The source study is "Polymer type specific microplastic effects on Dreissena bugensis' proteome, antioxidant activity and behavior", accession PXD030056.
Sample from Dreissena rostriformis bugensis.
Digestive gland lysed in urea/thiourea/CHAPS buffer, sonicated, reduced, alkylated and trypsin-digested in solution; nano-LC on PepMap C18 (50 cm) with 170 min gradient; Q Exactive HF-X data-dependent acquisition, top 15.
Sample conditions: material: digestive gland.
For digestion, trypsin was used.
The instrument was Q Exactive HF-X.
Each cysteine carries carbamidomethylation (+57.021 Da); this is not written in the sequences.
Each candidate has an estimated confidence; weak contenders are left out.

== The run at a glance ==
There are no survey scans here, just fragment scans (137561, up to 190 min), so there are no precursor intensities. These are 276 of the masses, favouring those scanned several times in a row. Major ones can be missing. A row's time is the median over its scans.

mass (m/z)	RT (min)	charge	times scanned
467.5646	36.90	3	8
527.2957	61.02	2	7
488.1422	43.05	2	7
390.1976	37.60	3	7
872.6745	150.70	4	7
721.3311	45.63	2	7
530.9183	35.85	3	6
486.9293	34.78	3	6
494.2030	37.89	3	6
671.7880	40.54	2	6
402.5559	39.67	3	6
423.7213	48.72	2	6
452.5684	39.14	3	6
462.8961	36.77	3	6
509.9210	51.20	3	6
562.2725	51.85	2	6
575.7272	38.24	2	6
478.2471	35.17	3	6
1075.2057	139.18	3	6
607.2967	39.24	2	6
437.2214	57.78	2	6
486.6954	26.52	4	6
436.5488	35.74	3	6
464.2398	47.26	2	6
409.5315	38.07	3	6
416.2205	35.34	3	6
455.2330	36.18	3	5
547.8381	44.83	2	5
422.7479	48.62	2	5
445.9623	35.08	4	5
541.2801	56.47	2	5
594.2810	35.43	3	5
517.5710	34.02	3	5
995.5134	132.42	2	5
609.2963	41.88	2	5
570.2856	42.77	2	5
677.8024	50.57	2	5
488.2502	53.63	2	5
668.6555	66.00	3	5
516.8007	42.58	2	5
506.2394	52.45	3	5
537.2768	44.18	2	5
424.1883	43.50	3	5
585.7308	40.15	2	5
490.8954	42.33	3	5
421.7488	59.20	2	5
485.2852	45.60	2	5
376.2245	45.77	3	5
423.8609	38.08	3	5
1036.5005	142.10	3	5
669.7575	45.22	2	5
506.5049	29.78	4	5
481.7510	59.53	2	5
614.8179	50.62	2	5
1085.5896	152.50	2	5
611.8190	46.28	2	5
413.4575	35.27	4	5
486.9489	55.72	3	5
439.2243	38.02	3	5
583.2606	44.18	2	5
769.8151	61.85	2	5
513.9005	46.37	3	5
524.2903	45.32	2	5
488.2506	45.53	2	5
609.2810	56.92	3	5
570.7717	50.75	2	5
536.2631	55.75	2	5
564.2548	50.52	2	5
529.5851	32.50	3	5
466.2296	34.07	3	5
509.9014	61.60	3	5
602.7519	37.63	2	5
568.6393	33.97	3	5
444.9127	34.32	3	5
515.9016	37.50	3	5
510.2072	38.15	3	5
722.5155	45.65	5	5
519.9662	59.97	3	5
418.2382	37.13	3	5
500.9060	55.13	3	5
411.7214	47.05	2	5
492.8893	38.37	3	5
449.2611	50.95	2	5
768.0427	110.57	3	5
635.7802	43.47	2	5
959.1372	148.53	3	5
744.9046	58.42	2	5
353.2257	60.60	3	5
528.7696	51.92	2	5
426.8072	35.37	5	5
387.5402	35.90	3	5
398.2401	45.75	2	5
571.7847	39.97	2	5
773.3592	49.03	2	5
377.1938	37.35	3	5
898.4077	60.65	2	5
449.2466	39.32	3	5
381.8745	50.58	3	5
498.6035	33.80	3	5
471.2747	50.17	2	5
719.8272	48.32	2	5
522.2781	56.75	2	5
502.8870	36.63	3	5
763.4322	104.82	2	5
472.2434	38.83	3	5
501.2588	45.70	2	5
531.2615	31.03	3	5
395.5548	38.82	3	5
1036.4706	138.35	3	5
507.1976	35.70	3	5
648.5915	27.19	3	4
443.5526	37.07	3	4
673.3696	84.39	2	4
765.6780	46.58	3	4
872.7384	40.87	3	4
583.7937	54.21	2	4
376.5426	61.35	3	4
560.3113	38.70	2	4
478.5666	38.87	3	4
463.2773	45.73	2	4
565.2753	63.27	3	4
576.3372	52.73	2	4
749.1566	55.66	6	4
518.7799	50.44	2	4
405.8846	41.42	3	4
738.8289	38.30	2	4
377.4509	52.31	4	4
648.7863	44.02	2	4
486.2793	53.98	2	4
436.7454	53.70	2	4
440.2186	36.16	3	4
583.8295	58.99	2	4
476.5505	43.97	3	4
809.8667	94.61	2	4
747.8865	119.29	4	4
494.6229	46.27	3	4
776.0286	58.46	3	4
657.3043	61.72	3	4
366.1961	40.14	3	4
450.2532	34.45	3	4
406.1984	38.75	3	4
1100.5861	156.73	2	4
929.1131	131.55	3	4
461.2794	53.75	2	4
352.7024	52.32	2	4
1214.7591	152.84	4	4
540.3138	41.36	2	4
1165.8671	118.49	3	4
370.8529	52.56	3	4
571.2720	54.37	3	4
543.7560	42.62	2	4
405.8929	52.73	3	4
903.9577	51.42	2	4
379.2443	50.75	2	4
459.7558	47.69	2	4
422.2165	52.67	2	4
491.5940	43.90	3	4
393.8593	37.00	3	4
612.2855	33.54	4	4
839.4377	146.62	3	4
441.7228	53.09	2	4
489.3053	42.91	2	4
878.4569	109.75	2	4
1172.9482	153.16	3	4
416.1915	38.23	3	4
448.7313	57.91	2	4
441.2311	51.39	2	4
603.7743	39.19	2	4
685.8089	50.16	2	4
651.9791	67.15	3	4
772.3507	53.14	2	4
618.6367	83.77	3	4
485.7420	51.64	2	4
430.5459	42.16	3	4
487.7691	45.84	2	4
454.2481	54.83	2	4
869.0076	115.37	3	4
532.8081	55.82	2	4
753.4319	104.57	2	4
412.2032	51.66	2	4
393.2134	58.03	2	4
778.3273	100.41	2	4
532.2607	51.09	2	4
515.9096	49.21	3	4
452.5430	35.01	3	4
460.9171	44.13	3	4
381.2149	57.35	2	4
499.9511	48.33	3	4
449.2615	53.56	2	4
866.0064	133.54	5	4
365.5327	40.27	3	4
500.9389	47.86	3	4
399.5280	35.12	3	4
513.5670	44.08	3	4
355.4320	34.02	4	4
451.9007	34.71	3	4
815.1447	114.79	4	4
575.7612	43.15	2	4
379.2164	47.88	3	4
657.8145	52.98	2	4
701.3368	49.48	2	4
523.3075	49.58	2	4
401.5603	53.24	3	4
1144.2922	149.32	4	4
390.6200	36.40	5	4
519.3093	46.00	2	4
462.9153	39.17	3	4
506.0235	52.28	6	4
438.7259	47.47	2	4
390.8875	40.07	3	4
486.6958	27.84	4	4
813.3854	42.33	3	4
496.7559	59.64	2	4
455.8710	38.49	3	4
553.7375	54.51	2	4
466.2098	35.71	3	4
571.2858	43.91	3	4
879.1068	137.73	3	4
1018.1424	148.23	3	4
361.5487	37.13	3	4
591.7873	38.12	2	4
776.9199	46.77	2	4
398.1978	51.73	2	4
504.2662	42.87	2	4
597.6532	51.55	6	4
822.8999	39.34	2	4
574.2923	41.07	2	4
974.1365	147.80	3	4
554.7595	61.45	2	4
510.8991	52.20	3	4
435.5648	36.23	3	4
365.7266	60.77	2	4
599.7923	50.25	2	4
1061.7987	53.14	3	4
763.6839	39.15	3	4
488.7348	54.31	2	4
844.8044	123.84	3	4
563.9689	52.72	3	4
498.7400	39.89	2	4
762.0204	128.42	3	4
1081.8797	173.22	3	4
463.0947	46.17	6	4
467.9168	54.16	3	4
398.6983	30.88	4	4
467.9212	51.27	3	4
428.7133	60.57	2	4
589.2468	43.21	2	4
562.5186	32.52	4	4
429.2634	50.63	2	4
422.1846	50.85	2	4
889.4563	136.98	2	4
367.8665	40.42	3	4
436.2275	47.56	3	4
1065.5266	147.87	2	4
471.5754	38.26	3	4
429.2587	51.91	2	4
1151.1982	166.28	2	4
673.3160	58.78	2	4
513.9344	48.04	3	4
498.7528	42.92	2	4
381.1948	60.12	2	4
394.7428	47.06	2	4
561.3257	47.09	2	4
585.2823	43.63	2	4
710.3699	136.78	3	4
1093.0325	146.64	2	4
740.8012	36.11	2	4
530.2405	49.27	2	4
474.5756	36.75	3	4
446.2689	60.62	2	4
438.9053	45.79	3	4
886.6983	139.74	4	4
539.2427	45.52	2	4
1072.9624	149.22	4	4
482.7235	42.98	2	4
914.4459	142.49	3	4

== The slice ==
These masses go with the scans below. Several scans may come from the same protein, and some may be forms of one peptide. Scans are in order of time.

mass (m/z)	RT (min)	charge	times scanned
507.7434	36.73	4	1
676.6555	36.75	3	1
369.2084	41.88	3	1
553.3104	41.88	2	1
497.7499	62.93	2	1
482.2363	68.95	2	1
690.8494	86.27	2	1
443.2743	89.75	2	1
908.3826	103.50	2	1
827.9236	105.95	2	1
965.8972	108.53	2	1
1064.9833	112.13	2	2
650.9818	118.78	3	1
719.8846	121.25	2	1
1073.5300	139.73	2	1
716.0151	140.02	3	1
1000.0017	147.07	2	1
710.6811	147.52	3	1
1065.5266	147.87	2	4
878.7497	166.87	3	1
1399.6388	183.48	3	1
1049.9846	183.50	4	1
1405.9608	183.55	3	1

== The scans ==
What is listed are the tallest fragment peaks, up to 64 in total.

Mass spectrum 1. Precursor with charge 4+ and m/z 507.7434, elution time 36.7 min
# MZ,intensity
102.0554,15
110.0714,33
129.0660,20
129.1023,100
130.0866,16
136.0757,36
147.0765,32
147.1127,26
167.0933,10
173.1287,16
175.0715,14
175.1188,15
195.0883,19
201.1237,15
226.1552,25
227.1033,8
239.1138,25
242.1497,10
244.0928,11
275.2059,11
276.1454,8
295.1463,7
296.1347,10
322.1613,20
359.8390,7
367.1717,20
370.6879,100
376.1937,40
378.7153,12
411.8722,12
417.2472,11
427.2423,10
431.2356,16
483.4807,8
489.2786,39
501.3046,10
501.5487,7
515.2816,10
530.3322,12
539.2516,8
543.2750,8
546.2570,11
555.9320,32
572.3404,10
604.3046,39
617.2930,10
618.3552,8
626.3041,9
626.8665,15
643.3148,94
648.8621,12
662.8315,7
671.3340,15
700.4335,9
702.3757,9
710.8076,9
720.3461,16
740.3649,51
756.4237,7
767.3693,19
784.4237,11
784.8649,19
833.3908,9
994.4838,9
Assignment: GVHGEHSDSKGGIYDISNR
Confidence: 0.90
Fragment matches: {"175.1188": "y1", "376.1937": "y3", "489.2786": "y4", "604.3046": "y5", "767.3693": "y6", "662.8315": "y12++", "276.1454": "b3-H2O", "129.1023": "a2", "102.0554": "imm. E", "110.0714": "imm. H", "136.0757": "imm. Y"}

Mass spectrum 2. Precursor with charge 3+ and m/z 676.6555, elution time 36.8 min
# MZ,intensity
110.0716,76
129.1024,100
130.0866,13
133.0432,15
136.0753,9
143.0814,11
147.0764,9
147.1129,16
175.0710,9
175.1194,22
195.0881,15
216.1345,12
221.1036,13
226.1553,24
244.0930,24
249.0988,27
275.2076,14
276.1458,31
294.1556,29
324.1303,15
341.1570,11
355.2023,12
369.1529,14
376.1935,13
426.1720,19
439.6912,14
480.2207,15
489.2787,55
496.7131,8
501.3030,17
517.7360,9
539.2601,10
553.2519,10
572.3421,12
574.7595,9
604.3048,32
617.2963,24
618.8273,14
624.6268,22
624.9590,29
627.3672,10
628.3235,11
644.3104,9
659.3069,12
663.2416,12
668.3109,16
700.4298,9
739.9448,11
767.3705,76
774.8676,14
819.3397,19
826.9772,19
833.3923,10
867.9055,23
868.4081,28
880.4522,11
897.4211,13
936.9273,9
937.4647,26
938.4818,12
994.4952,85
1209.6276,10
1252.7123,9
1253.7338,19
Same neutral mass as scan 1, in a different charge state and at about the same time. Shared peaks include that scan's y1, y3, y4, y5 and y6.
Assignment: GVHGEHSDSKGGIYDISNR
Confidence: 0.99
Fragment matches: {"175.1194": "y1", "376.1935": "y3", "489.2787": "y4", "604.3048": "y5", "767.3705": "y6", "880.4522": "y7", "937.4647": "y8", "994.4952": "y9", "1209.6276": "y11", "774.8676": "y14++", "867.9055": "y16++", "624.6268": "y17+++", "294.1556": "b3", "480.2207": "b5", "819.3397": "b8", "517.7360": "b10++", "574.7595": "b12++", "276.1458": "b3-H2O", "129.1024": "a2", "195.0881": "internal HG", "216.1345": "internal SK", "324.1303": "internal HGE", "110.0716": "imm. H", "136.0753": "imm. Y", "624.9590": "y17+++ isotope", "868.4081": "y16++ isotope"}

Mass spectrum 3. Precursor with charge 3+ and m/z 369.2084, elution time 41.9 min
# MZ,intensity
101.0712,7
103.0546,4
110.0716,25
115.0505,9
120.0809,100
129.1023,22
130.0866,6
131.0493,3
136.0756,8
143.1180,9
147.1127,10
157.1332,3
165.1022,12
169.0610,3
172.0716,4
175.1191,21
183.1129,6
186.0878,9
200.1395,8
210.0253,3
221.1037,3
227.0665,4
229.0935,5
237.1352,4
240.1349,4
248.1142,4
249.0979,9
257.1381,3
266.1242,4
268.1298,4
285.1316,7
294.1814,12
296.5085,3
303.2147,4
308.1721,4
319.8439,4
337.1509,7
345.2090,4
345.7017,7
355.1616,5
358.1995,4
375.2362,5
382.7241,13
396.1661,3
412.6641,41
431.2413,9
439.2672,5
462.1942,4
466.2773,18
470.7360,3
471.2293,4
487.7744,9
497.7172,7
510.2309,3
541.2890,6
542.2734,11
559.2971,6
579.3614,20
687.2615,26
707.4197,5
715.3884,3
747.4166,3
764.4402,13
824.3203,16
Assignment: GGNLGQIYKR
Confidence: 0.99
Fragment matches: {"175.1191": "y1", "303.2147": "y2", "466.2773": "y3", "579.3614": "y4", "707.4197": "y5", "764.4402": "y6", "382.7241": "y6++", "439.2672": "y7++", "115.0505": "b2", "229.0935": "b3", "345.7017": "y5-NH3++", "747.4166": "y6-NH3", "487.7744": "y8-NH3++", "510.2309": "b6-NH3", "101.0712": "imm. Q", "136.0756": "imm. Y"}

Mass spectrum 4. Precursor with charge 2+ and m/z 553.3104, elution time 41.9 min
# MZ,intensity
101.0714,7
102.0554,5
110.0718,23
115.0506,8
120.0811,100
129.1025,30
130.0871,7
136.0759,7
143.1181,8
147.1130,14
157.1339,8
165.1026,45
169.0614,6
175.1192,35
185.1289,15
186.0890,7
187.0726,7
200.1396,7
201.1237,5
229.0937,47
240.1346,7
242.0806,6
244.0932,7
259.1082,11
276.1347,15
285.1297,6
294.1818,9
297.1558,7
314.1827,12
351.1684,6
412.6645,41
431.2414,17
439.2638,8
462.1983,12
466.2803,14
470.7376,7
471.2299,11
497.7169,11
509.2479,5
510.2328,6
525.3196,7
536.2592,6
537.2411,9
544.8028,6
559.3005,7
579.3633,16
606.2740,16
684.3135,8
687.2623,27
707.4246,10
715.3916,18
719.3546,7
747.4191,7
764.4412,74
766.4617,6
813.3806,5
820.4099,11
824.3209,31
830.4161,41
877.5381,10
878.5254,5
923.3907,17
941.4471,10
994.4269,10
The same neutral mass as scan 3, at another charge and at about the same time. Recurring here: scan 3's b2, b3, y1, y3, y4, y5, y6 and y7++.
Assignment: GGNLGQIYKR
Confidence: 0.99
Fragment matches: {"175.1192": "y1", "466.2803": "y3", "579.3633": "y4", "707.4246": "y5", "764.4412": "y6", "877.5381": "y7", "439.2638": "y7++", "115.0506": "b2", "229.0937": "b3", "747.4191": "y6-NH3", "509.2479": "b6-H2O", "510.2328": "b6-NH3", "544.8028": "p-NH3++", "101.0714": "imm. Q", "136.0759": "imm. Y"}

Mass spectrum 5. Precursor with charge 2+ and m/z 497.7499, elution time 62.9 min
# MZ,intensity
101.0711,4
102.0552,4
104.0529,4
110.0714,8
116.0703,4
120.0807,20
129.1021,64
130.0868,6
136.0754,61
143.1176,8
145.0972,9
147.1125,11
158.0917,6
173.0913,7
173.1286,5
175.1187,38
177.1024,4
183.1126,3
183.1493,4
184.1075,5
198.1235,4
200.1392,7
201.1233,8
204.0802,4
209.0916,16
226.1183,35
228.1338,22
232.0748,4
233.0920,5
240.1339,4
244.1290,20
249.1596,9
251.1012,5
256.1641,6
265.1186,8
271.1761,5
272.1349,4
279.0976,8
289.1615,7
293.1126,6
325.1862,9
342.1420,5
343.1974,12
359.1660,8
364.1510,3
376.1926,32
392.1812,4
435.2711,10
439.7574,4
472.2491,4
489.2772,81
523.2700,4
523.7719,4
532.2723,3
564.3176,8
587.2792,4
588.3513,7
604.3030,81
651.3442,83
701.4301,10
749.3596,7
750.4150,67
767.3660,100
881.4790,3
Against scan 1, this peptide measures about 1033.46 Da lighter. Shared peaks include that scan's y1, y3, y4, y5 and y6.
Assignment: GGIYDISNR
Confidence: 0.99
Fragment matches: {"175.1187": "y1", "289.1615": "y2", "376.1926": "y3", "489.2772": "y4", "604.3030": "y5", "767.3660": "y6", "228.1338": "b3", "158.0917": "y1-NH3", "272.1349": "y2-NH3", "359.1660": "y3-NH3", "472.2491": "y4-NH3", "587.2792": "y5-NH3", "749.3596": "y6-H2O", "200.1392": "a3", "173.1286": "internal IS-CO", "183.1126": "internal IS-H2O", "201.1233": "internal IS", "251.1012": "internal YD-CO", "279.0976": "internal YD", "392.1812": "internal IYD", "136.0754": "imm. Y"}

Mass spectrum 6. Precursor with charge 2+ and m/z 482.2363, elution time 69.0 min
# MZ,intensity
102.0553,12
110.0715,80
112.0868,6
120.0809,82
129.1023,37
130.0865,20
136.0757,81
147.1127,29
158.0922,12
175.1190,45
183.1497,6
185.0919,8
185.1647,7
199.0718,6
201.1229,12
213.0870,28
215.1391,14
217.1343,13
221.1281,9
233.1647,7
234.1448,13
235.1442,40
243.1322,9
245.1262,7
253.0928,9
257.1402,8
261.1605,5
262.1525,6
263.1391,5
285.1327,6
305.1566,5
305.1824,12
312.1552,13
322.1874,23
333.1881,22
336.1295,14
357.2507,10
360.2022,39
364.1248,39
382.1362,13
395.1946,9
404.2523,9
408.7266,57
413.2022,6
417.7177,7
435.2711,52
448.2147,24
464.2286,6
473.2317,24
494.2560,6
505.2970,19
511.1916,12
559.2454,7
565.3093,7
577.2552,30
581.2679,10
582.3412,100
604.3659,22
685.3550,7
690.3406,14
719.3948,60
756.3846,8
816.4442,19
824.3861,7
Assignment: EDHFLFR
Confidence: 0.99
Fragment matches: {"175.1190": "y1", "322.1874": "y2", "435.2711": "y3", "582.3412": "y4", "719.3948": "y5", "360.2022": "y5++", "417.7177": "y6++", "382.1362": "b3", "158.0922": "y1-NH3", "305.1566": "y2-NH3", "565.3093": "y4-NH3", "364.1248": "b3-H2O", "511.1916": "b4-H2O", "102.0553": "a1", "473.2317": "p-H2O++", "233.1647": "internal FL-CO", "253.0928": "internal DH", "257.1402": "internal HF-CO", "261.1605": "internal FL", "285.1327": "internal HF", "110.0715": "imm. H", "112.0868": "imm. R-NH3", "120.0809": "imm. F"}

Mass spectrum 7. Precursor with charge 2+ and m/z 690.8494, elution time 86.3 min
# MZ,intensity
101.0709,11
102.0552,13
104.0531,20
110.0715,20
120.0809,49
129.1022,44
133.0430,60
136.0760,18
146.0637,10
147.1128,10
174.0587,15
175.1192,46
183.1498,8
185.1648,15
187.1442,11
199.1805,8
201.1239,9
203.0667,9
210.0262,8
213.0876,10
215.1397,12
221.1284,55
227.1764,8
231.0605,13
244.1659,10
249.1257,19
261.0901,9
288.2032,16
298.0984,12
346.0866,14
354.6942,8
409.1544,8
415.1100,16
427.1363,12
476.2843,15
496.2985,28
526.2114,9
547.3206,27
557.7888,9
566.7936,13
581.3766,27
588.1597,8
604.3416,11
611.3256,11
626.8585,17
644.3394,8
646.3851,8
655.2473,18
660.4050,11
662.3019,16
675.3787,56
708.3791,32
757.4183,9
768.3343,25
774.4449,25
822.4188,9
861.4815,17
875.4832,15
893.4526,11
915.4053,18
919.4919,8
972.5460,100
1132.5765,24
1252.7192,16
Assignment: TFCPTNLGTTLR
Confidence: 0.99
Fragment matches: {"175.1192": "y1", "288.2032": "y2", "547.3206": "y5", "660.4050": "y6", "774.4449": "y7", "972.5460": "y9", "1132.5765": "y10", "566.7936": "y10++", "249.1257": "b2", "409.1544": "b3", "757.4183": "y7-NH3", "557.7888": "y10-H2O++", "221.1284": "a2", "120.0809": "imm. F", "133.0430": "imm. C(cam)"}

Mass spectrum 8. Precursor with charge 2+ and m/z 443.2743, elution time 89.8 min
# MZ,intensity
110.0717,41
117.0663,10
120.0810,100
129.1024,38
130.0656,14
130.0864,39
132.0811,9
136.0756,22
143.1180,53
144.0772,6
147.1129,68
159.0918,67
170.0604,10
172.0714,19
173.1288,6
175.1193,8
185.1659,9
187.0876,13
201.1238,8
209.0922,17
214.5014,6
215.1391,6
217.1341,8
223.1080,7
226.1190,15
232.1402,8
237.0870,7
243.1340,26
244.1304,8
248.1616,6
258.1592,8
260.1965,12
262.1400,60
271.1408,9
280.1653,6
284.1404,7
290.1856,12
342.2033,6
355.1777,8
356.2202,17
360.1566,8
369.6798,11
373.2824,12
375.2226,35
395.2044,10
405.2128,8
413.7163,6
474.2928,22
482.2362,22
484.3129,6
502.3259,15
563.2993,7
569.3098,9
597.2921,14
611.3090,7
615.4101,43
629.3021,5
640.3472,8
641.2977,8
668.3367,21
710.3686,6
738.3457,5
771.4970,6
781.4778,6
Assignment: NGVLEIIK
Confidence: 0.99
Fragment matches: {"147.1129": "y1", "260.1965": "y2", "373.2824": "y3", "502.3259": "y4", "615.4101": "y5", "771.4970": "y7", "172.0714": "b2", "271.1408": "b3", "129.1024": "y1-H2O", "130.0864": "y1-NH3", "484.3129": "y4-H2O", "144.0772": "a2", "342.2033": "internal VLE", "356.2202": "internal LEI"}

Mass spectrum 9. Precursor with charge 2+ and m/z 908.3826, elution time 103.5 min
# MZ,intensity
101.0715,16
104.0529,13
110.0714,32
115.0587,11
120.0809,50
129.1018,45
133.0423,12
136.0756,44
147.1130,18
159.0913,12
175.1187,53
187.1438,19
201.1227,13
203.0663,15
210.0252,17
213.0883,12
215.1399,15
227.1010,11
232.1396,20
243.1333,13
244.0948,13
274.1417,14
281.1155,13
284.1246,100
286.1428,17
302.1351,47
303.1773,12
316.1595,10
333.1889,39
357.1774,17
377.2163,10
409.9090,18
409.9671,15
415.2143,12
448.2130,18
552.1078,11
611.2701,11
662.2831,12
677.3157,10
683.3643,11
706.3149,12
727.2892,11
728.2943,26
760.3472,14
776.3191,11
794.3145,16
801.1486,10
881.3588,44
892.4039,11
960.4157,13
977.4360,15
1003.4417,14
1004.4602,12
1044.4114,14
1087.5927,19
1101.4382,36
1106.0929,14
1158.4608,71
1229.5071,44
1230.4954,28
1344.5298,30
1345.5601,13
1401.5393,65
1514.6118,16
Assignment: DSVLGDAGGYSCWDTGR
Confidence: 0.99
Fragment matches: {"175.1187": "y1", "232.1396": "y2", "333.1889": "y3", "448.2130": "y4", "794.3145": "y6", "881.3588": "y7", "1044.4114": "y8", "1101.4382": "y9", "1158.4608": "y10", "1229.5071": "y11", "1344.5298": "y12", "1401.5393": "y13", "1514.6118": "y14", "203.0663": "b2", "302.1351": "b3", "415.2143": "b4", "316.1595": "y3-NH3", "776.3191": "y6-H2O", "284.1246": "b3-H2O", "274.1417": "a3", "357.1774": "internal LGDA", "133.0423": "imm. C(cam)", "136.0756": "imm. Y", "159.0913": "imm. W"}

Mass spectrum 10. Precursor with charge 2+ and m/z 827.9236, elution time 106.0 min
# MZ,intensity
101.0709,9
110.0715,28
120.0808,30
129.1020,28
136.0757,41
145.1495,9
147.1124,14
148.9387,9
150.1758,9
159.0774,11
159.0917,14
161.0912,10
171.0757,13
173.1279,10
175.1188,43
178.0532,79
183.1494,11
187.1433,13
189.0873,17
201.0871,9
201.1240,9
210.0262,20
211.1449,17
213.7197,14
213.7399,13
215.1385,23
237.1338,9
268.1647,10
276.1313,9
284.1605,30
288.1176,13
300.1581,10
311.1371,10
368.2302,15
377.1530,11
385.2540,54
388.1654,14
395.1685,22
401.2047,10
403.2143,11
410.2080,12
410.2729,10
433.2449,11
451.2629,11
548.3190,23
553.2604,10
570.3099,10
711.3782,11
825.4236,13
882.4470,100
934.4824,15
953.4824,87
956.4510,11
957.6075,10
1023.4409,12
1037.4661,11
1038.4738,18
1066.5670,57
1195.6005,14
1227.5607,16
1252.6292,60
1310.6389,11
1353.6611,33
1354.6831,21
Assignment: STLTGELAGNYYPLR
Confidence: 0.99
Fragment matches: {"175.1188": "y1", "385.2540": "y3", "548.3190": "y4", "711.3782": "y5", "825.4236": "y6", "882.4470": "y7", "953.4824": "y8", "1066.5670": "y9", "1195.6005": "y10", "1252.6292": "y11", "1353.6611": "y12", "189.0873": "b2", "403.2143": "b4", "368.2302": "y3-NH3", "171.0757": "b2-H2O", "284.1605": "b3-H2O", "161.0912": "a2", "159.0774": "internal TG", "183.1494": "internal PL-CO", "187.1433": "internal TL-CO", "211.1449": "internal PL", "215.1385": "internal TL", "288.1176": "internal TGE", "401.2047": "internal LTGE", "136.0757": "imm. Y"}

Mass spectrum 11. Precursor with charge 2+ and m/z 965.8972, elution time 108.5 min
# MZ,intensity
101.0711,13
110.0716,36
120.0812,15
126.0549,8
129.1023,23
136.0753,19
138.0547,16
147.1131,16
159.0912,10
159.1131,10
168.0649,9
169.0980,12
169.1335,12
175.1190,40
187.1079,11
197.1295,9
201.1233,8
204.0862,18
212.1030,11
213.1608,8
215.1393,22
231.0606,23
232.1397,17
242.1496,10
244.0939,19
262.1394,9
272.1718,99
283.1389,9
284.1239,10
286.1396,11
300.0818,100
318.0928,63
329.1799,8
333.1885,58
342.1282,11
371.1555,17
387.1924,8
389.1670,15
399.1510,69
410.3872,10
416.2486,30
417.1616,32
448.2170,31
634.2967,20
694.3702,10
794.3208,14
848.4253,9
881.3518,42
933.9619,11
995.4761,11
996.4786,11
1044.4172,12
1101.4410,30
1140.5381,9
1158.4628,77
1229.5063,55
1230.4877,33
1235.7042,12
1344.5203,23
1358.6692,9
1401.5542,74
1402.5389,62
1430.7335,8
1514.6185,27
Against scan 9, this peptide measures about 115.03 Da heavier. Recurring here: that scan's y7, y8, y9, y10, y11, y12, y13 and y14. Moved by the same mass: scan 9's b2 to 318.0928 (b3 here), b3 to 417.1616 (b4 here).
Assignment: DDSVLGDAGGYSCWDTGR
Confidence: 0.99
Fragment matches: {"175.1190": "y1", "232.1397": "y2", "333.1885": "y3", "448.2170": "y4", "634.2967": "y5", "794.3208": "y6", "881.3518": "y7", "1044.4172": "y8", "1101.4410": "y9", "1158.4628": "y10", "1229.5063": "y11", "1344.5203": "y12", "1401.5542": "y13", "1514.6185": "y14", "231.0606": "b2", "318.0928": "b3", "417.1616": "b4", "300.0818": "b3-H2O", "399.1510": "b4-H2O", "389.1670": "a4", "159.1131": "internal SV-CO", "169.0980": "internal SV-H2O", "187.1079": "internal SV", "213.1608": "internal VL", "244.0939": "internal GDA", "286.1396": "internal LGD", "136.0753": "imm. Y", "159.0912": "imm. W"}

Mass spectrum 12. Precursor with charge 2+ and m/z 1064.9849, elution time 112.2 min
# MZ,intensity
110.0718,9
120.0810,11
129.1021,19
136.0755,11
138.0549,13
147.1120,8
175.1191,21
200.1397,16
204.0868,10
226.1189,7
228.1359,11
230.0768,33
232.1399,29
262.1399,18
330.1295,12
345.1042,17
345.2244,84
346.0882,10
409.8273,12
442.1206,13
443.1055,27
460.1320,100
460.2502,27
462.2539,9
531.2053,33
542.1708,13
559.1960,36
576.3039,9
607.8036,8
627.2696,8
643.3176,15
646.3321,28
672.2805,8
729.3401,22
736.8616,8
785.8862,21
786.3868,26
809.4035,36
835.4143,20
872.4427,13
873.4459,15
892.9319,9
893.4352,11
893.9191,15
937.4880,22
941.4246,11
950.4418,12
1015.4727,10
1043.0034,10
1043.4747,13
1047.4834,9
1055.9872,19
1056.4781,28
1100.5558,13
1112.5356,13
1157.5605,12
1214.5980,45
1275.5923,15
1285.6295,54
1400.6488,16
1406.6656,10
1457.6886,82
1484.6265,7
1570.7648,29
Assignment: NDDDVLGDAGGYKYWDIGR
Confidence: 0.99
Fragment matches: {"175.1191": "y1", "232.1399": "y2", "345.2244": "y3", "460.2502": "y4", "646.3321": "y5", "809.4035": "y6", "937.4880": "y7", "1100.5558": "y8", "1157.5605": "y9", "1214.5980": "y10", "607.8036": "y10++", "1285.6295": "y11", "643.3176": "y11++", "1400.6488": "y12", "1457.6886": "y13", "729.3401": "y13++", "1570.7648": "y14", "785.8862": "y14++", "835.4143": "y15++", "892.9319": "y16++", "950.4418": "y17++", "230.0768": "b2", "345.1042": "b3", "460.1320": "b4", "559.1960": "b5", "672.2805": "b6", "941.4246": "y17-H2O++", "442.1206": "b4-H2O", "443.1055": "b4-NH3", "542.1708": "b5-NH3", "531.2053": "a5", "1055.9872": "p-H2O++", "1056.4781": "p-NH3++", "330.1295": "internal DDV", "346.0882": "internal DDD", "136.0755": "imm. Y", "786.3868": "y14++ isotope", "893.4352": "y16++ isotope"}

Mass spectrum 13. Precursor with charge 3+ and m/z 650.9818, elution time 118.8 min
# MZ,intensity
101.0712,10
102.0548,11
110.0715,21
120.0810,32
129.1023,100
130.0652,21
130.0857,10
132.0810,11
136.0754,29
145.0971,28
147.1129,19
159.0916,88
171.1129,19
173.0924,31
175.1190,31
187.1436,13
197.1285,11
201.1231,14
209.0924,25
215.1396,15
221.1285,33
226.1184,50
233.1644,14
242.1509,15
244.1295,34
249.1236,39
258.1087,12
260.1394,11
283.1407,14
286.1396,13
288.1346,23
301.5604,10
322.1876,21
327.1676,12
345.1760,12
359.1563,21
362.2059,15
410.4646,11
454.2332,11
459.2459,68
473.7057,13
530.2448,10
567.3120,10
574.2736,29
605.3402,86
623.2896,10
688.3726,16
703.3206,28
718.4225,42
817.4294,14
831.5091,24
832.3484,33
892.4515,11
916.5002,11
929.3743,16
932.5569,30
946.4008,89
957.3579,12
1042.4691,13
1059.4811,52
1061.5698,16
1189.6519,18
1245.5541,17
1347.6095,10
Assignment: DKTFLTWLNEEDHFR
Confidence: 0.99
Fragment matches: {"175.1190": "y1", "322.1876": "y2", "459.2459": "y3", "574.2736": "y4", "703.3206": "y5", "832.3484": "y6", "946.4008": "y7", "473.7057": "y7++", "1059.4811": "y8", "530.2448": "y8++", "1245.5541": "y9", "623.2896": "y9++", "244.1295": "b2", "345.1760": "b3", "173.0924": "b3++", "605.3402": "b5", "892.4515": "b7", "929.3743": "y7-NH3", "1042.4691": "y8-NH3", "226.1184": "b2-H2O", "327.1676": "b3-H2O", "688.3726": "b6-H2O", "187.1436": "internal LT-CO", "197.1285": "internal LT-H2O", "215.1396": "internal LT", "221.1285": "internal TF-CO", "249.1236": "internal TF", "260.1394": "internal TW-CO", "288.1346": "internal TW", "362.2059": "internal TFL", "102.0548": "imm. E", "110.0715": "imm. H", "120.0810": "imm. F", "159.0916": "imm. W"}

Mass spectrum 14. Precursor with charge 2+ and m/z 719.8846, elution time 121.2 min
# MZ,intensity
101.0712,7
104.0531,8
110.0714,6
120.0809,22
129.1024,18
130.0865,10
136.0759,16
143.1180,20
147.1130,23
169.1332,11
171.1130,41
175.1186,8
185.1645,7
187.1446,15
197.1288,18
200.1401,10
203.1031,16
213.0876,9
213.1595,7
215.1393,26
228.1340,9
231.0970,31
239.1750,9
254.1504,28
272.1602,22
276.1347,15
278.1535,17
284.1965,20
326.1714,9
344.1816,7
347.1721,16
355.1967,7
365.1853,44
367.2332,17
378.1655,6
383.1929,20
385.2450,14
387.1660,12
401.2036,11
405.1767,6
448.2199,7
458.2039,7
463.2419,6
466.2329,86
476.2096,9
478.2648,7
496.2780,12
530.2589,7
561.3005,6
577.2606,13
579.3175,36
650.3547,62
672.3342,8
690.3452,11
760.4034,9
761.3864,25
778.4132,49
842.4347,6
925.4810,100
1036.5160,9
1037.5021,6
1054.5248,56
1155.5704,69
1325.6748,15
Assignment: none found

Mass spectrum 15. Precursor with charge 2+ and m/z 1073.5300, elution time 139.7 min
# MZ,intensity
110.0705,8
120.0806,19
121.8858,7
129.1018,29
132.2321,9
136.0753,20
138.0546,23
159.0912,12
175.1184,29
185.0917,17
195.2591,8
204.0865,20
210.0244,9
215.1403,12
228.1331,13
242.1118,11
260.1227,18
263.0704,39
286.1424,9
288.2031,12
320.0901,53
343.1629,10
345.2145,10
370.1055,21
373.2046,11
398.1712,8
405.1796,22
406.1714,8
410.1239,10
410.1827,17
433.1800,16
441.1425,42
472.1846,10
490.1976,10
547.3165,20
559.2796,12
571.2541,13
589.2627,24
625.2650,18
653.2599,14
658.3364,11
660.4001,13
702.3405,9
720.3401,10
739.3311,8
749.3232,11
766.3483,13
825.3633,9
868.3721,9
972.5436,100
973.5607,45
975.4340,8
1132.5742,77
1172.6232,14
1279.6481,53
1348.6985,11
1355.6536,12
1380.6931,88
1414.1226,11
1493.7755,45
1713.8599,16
Compared with scan 7, this peptide measures about 765.36 Da heavier. Recurring here: that scan's y1, y2, y5, y6, y9 and y10.
Assignment: M(+15.99)DGLGYLTFCPTNLGTTLR
Confidence: 0.90
Fragment matches: {"175.1184": "y1", "288.2031": "y2", "547.3165": "y5", "660.4001": "y6", "972.5436": "y9", "1132.5742": "y10", "1279.6481": "y11", "1380.6931": "y12", "1493.7755": "y13", "1713.8599": "y15", "263.0704": "b2", "320.0901": "b3", "433.1800": "b4", "490.1976": "b5", "653.2599": "b6", "766.3483": "b7", "472.1846": "b5-H2O", "589.2627": "b6-CH4SO", "702.3405": "b7-CH4SO", "405.1796": "a4", "625.2650": "a6", "215.1403": "internal LT", "228.1331": "internal NL", "242.1118": "internal GTT-H2O", "260.1227": "internal GTT", "343.1629": "internal DGLG", "373.2046": "internal LGTT", "120.0806": "imm. F", "136.0753": "imm. Y"}

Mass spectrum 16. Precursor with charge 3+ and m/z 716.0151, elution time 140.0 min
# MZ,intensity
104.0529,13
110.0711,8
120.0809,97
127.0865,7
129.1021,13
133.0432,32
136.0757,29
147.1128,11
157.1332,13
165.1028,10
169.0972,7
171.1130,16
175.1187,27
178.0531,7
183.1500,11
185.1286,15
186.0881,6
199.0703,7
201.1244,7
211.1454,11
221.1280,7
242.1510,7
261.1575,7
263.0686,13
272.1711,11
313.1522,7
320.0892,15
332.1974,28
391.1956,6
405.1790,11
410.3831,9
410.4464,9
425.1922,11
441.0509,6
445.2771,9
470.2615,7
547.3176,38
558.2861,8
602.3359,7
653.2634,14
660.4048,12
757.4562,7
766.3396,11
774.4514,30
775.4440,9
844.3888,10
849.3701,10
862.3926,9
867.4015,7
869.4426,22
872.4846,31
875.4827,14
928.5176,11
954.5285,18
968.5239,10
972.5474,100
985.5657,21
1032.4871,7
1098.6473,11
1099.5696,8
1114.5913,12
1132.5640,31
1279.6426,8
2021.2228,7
Same neutral mass as scan 15, in a different charge state and at about the same time. Shared peaks include scan 15's b6, b7, y1, y5, y6, y9, y10 and y11.
Assignment: M(+15.99)DGLGYLTFCPTNLGTTLR
Confidence: 0.99
Fragment matches: {"175.1187": "y1", "547.3176": "y5", "660.4048": "y6", "774.4514": "y7", "875.4827": "y8", "972.5474": "y9", "1132.5640": "y10", "1279.6426": "y11", "263.0686": "b2", "320.0892": "b3", "653.2634": "b6", "766.3396": "b7", "867.4015": "b8", "954.5285": "y9-H2O", "558.2861": "y10-NH3++", "199.0703": "b2-CH4SO", "849.3701": "b8-H2O", "171.1130": "internal GL", "313.1522": "internal PTN", "391.1956": "internal GLGY", "104.0529": "imm. M", "120.0809": "imm. F", "133.0432": "imm. C(cam)", "136.0757": "imm. Y"}

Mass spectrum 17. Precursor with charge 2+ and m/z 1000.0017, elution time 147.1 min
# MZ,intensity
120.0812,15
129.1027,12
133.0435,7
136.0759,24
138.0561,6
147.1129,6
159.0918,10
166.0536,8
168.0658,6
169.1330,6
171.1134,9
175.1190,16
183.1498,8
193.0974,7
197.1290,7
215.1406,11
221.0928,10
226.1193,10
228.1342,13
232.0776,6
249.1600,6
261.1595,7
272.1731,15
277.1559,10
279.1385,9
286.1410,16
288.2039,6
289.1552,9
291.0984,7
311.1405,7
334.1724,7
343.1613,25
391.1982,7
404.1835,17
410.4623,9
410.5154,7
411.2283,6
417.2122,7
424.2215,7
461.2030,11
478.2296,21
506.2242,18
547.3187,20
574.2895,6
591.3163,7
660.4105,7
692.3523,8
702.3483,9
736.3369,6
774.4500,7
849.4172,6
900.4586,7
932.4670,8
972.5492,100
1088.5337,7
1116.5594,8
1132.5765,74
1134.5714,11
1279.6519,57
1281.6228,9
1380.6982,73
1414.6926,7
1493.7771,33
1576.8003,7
Compared with scan 7, this peptide measures about 618.30 Da heavier. The peaks in common include scan 7's y1, y2, y5, y6, y7, y9 and y10.
Assignment: DGLGYLTFCPTNLGTTLR
Confidence: 0.99
Fragment matches: {"175.1190": "y1", "288.2039": "y2", "547.3187": "y5", "660.4105": "y6", "774.4500": "y7", "972.5492": "y9", "1132.5765": "y10", "1279.6519": "y11", "1380.6982": "y12", "1493.7771": "y13", "286.1410": "b3", "343.1613": "b4", "506.2242": "b5", "702.3483": "b7-H2O", "849.4172": "b8-H2O", "478.2296": "a5", "171.1134": "internal GL", "193.0974": "internal GY-CO", "197.1290": "internal LT-H2O", "215.1406": "internal LT", "221.0928": "internal GY", "228.1342": "internal NL", "249.1600": "internal YL-CO", "277.1559": "internal YL", "391.1982": "internal GLGY", "120.0812": "imm. F", "133.0435": "imm. C(cam)", "136.0759": "imm. Y"}

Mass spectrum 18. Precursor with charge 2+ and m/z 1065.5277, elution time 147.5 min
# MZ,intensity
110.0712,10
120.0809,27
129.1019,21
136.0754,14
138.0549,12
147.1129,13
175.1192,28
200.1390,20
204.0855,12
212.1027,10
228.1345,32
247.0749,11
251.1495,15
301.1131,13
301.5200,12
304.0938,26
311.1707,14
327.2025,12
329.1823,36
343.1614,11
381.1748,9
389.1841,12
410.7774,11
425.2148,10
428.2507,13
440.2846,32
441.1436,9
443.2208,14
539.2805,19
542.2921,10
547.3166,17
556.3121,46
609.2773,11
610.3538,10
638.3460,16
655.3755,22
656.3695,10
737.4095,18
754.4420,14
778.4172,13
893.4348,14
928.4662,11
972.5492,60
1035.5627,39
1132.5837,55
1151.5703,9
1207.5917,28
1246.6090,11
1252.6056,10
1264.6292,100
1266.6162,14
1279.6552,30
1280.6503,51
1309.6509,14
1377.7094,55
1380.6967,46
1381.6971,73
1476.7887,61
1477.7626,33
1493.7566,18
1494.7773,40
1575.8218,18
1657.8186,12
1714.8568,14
Relative to scan 16, the neutral mass is about 15.98 Da lighter. Shared peaks include scan 16's y1, y5, y9, y10 and y11.
Assignment: MDGLGYLTFCPTNLGTTLR
Confidence: 0.90
Fragment matches: {"175.1192": "y1", "547.3166": "y5", "972.5492": "y9", "1132.5837": "y10", "1279.6552": "y11", "1380.6967": "y12", "1493.7566": "y13", "247.0749": "b2", "304.0938": "b3", "228.1345": "internal GLG", "311.1707": "internal TNL-H2O", "329.1823": "internal TNL", "343.1614": "internal DGLG", "120.0809": "imm. F", "136.0754": "imm. Y", "1381.6971": "y12 isotope"}

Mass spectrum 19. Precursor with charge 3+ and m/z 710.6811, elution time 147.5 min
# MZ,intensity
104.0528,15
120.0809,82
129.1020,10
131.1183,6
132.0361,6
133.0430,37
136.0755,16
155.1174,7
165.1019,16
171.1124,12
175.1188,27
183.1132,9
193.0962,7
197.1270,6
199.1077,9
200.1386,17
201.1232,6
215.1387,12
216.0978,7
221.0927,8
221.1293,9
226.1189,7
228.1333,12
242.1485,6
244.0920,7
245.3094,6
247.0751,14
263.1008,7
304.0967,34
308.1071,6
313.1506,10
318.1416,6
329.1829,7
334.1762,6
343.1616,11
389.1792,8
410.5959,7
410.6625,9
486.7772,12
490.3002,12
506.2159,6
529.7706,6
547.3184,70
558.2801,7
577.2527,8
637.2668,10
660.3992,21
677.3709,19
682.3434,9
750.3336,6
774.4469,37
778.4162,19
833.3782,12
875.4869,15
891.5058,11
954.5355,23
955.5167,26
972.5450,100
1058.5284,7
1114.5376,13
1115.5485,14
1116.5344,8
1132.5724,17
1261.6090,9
Same neutral mass as scan 18, in a different charge state and at about the same time. Recurring here: scan 18's b2, b3, y1, y5, y9 and y10.
Assignment: MDGLGYLTFCPTNLGTTLR
Confidence: 0.99
Fragment matches: {"175.1188": "y1", "490.3002": "y4", "547.3184": "y5", "660.3992": "y6", "774.4469": "y7", "875.4869": "y8", "972.5450": "y9", "486.7772": "y9++", "1132.5724": "y10", "247.0751": "b2", "304.0967": "b3", "637.2668": "b6", "954.5355": "y9-H2O", "955.5167": "y9-NH3", "1115.5485": "y10-NH3", "558.2801": "y10-NH3++", "682.3434": "y12-NH3++", "833.3782": "b8-H2O", "171.1124": "internal GL", "193.0962": "internal GY-CO", "197.1270": "internal LT-H2O", "199.1077": "internal PT", "200.1386": "internal NL-CO", "215.1387": "internal LT", "216.0978": "internal TN", "221.0927": "internal GY", "228.1333": "internal NL", "308.1071": "internal FC", "313.1506": "internal PTN", "329.1829": "internal TNL", "334.1762": "internal LGY", "343.1616": "internal DGLG", "104.0528": "imm. M", "120.0809": "imm. F", "133.0430": "imm. C(cam)", "136.0755": "imm. Y"}

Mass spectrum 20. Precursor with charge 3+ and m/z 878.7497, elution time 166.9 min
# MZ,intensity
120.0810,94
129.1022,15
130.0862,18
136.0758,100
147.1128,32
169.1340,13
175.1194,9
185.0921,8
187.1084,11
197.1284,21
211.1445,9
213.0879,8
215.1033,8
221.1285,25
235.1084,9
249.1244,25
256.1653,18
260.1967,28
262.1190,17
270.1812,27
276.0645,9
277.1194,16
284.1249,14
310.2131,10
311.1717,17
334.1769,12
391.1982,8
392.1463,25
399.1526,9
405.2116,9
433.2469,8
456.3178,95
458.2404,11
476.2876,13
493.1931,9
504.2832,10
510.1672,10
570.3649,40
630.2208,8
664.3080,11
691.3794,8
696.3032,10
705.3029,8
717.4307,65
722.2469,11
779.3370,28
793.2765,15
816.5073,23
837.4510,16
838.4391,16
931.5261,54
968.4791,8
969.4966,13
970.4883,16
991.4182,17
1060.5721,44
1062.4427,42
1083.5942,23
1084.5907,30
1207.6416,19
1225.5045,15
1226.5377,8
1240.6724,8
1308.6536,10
Assignment: VGIYACDPDAYTTFEDVFNPVIK
Confidence: 0.99
Fragment matches: {"147.1128": "y1", "260.1967": "y2", "456.3178": "y4", "570.3649": "y5", "717.4307": "y6", "816.5073": "y7", "931.5261": "y8", "1060.5721": "y9", "1207.6416": "y10", "270.1812": "b3", "433.2469": "b4", "504.2832": "b5", "664.3080": "b6", "779.3370": "b7", "991.4182": "b9", "1062.4427": "b10", "1225.5045": "b11", "130.0862": "y1-NH3", "129.1022": "a2", "476.2876": "a5", "169.1340": "internal PV-CO", "185.0921": "internal DP-CO", "187.1084": "internal DV-CO", "197.1284": "internal PV", "213.0879": "internal DP", "215.1033": "internal DV", "221.1285": "internal TF-CO", "235.1084": "internal YA", "249.1244": "internal TF", "262.1190": "internal FN", "276.0645": "internal CD", "277.1194": "internal FE", "284.1249": "internal PDA", "310.2131": "internal PVI", "311.1717": "internal NPV", "334.1769": "internal GIY", "392.1463": "internal FED", "399.1526": "internal DPDA", "405.2116": "internal GIYA", "458.2404": "internal VFNP", "493.1931": "internal TFED", "510.1672": "internal YACD", "120.0810": "imm. F", "136.0758": "imm. Y"}

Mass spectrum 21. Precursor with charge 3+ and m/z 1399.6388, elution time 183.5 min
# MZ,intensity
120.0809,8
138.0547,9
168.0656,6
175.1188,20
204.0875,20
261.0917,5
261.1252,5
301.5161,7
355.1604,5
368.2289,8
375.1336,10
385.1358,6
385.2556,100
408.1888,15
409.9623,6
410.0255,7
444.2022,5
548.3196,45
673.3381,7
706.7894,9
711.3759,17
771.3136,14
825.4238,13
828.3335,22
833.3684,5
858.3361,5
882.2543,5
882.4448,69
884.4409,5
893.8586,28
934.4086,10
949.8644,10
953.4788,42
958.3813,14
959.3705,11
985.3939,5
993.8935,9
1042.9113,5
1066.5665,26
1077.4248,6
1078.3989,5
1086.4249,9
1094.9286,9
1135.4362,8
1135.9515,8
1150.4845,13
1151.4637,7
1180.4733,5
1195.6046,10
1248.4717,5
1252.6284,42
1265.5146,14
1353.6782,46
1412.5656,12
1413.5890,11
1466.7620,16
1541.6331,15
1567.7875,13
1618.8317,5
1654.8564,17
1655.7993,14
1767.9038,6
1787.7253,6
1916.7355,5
Compared with scan 10, the neutral mass is about 2542.06 Da heavier. The peaks in common include that scan's y5, y6, y7, y8, y9, y10, y11 and y12.
Assignment: YPFPPACTSEDFENMEADSVAALSTLTGELAGNYYPLR
Confidence: 0.98
Fragment matches: {"175.1188": "y1", "385.2556": "y3", "548.3196": "y4", "711.3759": "y5", "825.4238": "y6", "882.4448": "y7", "953.4788": "y8", "1066.5665": "y9", "1195.6046": "y10", "1252.6284": "y11", "1353.6782": "y12", "1466.7620": "y13", "1567.7875": "y14", "1654.8564": "y15", "1767.9038": "y16", "261.1252": "b2", "408.1888": "b3", "673.3381": "b6", "833.3684": "b7", "934.4086": "b8", "1150.4845": "b10", "1265.5146": "b11", "1412.5656": "b12", "1541.6331": "b13", "368.2289": "y3-NH3", "261.0917": "internal ME", "375.1336": "internal ENM", "120.0809": "imm. F"}

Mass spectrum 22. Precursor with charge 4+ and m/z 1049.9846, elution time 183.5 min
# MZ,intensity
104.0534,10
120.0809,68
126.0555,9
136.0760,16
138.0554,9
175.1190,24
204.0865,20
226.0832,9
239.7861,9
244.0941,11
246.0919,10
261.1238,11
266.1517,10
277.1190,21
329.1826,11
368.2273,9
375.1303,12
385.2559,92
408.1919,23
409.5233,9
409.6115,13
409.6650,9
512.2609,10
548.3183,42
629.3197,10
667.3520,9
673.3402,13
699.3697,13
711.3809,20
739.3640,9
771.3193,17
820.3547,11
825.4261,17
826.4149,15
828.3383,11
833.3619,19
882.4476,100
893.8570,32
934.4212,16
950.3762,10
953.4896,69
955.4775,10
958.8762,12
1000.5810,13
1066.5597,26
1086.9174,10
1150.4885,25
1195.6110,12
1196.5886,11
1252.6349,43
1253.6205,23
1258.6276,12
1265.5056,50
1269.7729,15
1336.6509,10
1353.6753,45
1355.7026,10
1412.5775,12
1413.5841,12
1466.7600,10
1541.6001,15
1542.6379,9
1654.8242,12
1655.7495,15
The same neutral mass as scan 21, at another charge and at about the same time. Shared peaks include that scan's y7, y8, y9, y10, y11, y12, y13 and y15.
Assignment: YPFPPACTSEDFENMEADSVAALSTLTGELAGNYYPLR
Confidence: 0.99
Fragment matches: {"175.1190": "y1", "385.2559": "y3", "548.3183": "y4", "711.3809": "y5", "825.4261": "y6", "882.4476": "y7", "953.4896": "y8", "1066.5597": "y9", "1195.6110": "y10", "1252.6349": "y11", "1353.6753": "y12", "1466.7600": "y13", "1654.8242": "y15", "261.1238": "b2", "408.1919": "b3", "673.3402": "b6", "833.3619": "b7", "934.4212": "b8", "1150.4885": "b10", "1265.5056": "b11", "1412.5775": "b12", "1541.6001": "b13", "368.2273": "y3-NH3", "266.1517": "y4-NH3++", "1336.6509": "y12-NH3", "226.0832": "internal EN-H2O", "244.0941": "internal EN", "246.0919": "internal NM", "277.1190": "internal FE", "329.1826": "internal SVAA", "375.1303": "internal ENM", "104.0534": "imm. M", "120.0809": "imm. F", "136.0760": "imm. Y", "1413.5841": "b12 isotope"}

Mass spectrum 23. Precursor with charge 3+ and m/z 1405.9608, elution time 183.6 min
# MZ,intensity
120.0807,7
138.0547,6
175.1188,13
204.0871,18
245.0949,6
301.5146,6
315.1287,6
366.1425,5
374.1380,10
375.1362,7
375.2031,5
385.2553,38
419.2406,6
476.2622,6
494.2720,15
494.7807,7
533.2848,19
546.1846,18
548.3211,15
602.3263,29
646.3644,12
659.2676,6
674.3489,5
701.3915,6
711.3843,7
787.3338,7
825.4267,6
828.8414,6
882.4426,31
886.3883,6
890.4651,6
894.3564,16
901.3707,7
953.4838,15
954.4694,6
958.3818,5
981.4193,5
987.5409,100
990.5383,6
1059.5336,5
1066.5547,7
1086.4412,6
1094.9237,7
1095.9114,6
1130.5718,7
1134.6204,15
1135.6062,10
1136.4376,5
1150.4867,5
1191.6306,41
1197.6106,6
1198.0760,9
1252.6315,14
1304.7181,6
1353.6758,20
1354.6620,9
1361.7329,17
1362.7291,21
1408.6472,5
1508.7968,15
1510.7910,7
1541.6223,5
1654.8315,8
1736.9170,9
Assignment: YPFPPACTSEDFEN(+0.98)M(+15.99)EADSVAALSTLTGELAGNYYPLR isolated at M+2
Confidence: 0.65
Lower-ranked matches: YPFPPACTSEDFENM(+15.99)EADSVAALSTLTGELAGNYYPLR isolated at M+3 (prob. 0.25)
A deamidated peptide is hard to tell from a heavier isotope of the unmodified one.
Fragment matches for the leading candidate: {"175.1188": "y1", "385.2553": "y3", "548.3211": "y4", "711.3843": "y5", "825.4267": "y6", "882.4426": "y7", "953.4838": "y8", "1066.5547": "y9", "1252.6315": "y11", "1353.6758": "y12", "1654.8315": "y15", "1150.4867": "b10", "1541.6223": "b13", "120.0807": "imm. F"}

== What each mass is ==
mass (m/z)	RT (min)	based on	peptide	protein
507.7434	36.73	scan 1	GVHGEHSDSKGGIYDISNR	Arginine kinase (A0A9D4I1A3)
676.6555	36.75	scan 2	GVHGEHSDSKGGIYDISNR	Arginine kinase (A0A9D4I1A3)
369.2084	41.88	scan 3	GGNLGQIYKR	Arginine kinase (A0A9D4I1A3)
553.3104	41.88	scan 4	GGNLGQIYKR	Arginine kinase (A0A9D4I1A3)
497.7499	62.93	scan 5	GGIYDISNR	Arginine kinase (A0A9D4I1A3)
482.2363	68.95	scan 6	EDHFLFR	Arginine kinase (A0A9D4I1A3)
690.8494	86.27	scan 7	TFCPTNLGTTLR	Arginine kinase (A0A9D4I1A3)
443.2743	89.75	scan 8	NGVLEIIK	Arginine kinase (A0A9D4I1A3)
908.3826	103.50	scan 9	DSVLGDAGGYSCWDTGR	Arginine kinase (A0A9D4I1A3)
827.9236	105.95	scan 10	STLTGELAGNYYPLR	Arginine kinase (A0A9D4I1A3)
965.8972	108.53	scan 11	DDSVLGDAGGYSCWDTGR	Arginine kinase (A0A9D4I1A3)
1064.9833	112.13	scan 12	NDDDVLGDAGGYKYWDIGR	Arginine kinase (A0A9D4I1A3)
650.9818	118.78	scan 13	DKTFLTWLNEEDHFR	Arginine kinase (A0A9D4I1A3)
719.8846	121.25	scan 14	no label	-
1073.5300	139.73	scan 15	M(+15.99)DGLGYLTFCPTNLGTTLR	Arginine kinase (A0A9D4I1A3)
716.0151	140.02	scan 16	M(+15.99)DGLGYLTFCPTNLGTTLR	Arginine kinase (A0A9D4I1A3)
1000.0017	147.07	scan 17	DGLGYLTFCPTNLGTTLR	Arginine kinase (A0A9D4I1A3)
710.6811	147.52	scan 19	MDGLGYLTFCPTNLGTTLR	Arginine kinase (A0A9D4I1A3)
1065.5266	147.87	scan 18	MDGLGYLTFCPTNLGTTLR	Arginine kinase (A0A9D4I1A3)
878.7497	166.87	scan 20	VGIYACDPDAYTTFEDVFNPVIK	Arginine kinase (A0A9D4I1A3)
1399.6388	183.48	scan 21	YPFPPACTSEDFENMEADSVAALSTLTGELAGNYYPLR	Arginine kinase (A0A9D4I1A3)
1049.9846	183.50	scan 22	YPFPPACTSEDFENMEADSVAALSTLTGELAGNYYPLR	Arginine kinase (A0A9D4I1A3)
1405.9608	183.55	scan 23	YPFPPACTSEDFEN(+0.98)M(+15.99)EADSVAALSTLTGELAGNYYPLR isolated at M+2 (uncertain)	Arginine kinase (A0A9D4I1A3)

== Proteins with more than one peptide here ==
- Scans 1, 2, 3, 4, 5, 6, 7, 8, 9, 10, 11, 12, 13, 15, 16, 17, 18, 19, 20, 21, 22 and 23: 15 peptides of Arginine kinase (DPMN_045310, A0A9D4I1A3, Dreissena polymorpha). These scans cover residues 236-242, 244-261, 268-282, 289-298, 315-333, 363-381, 397-404, 470-492, 540-577 and 596-614 of its 765 residues.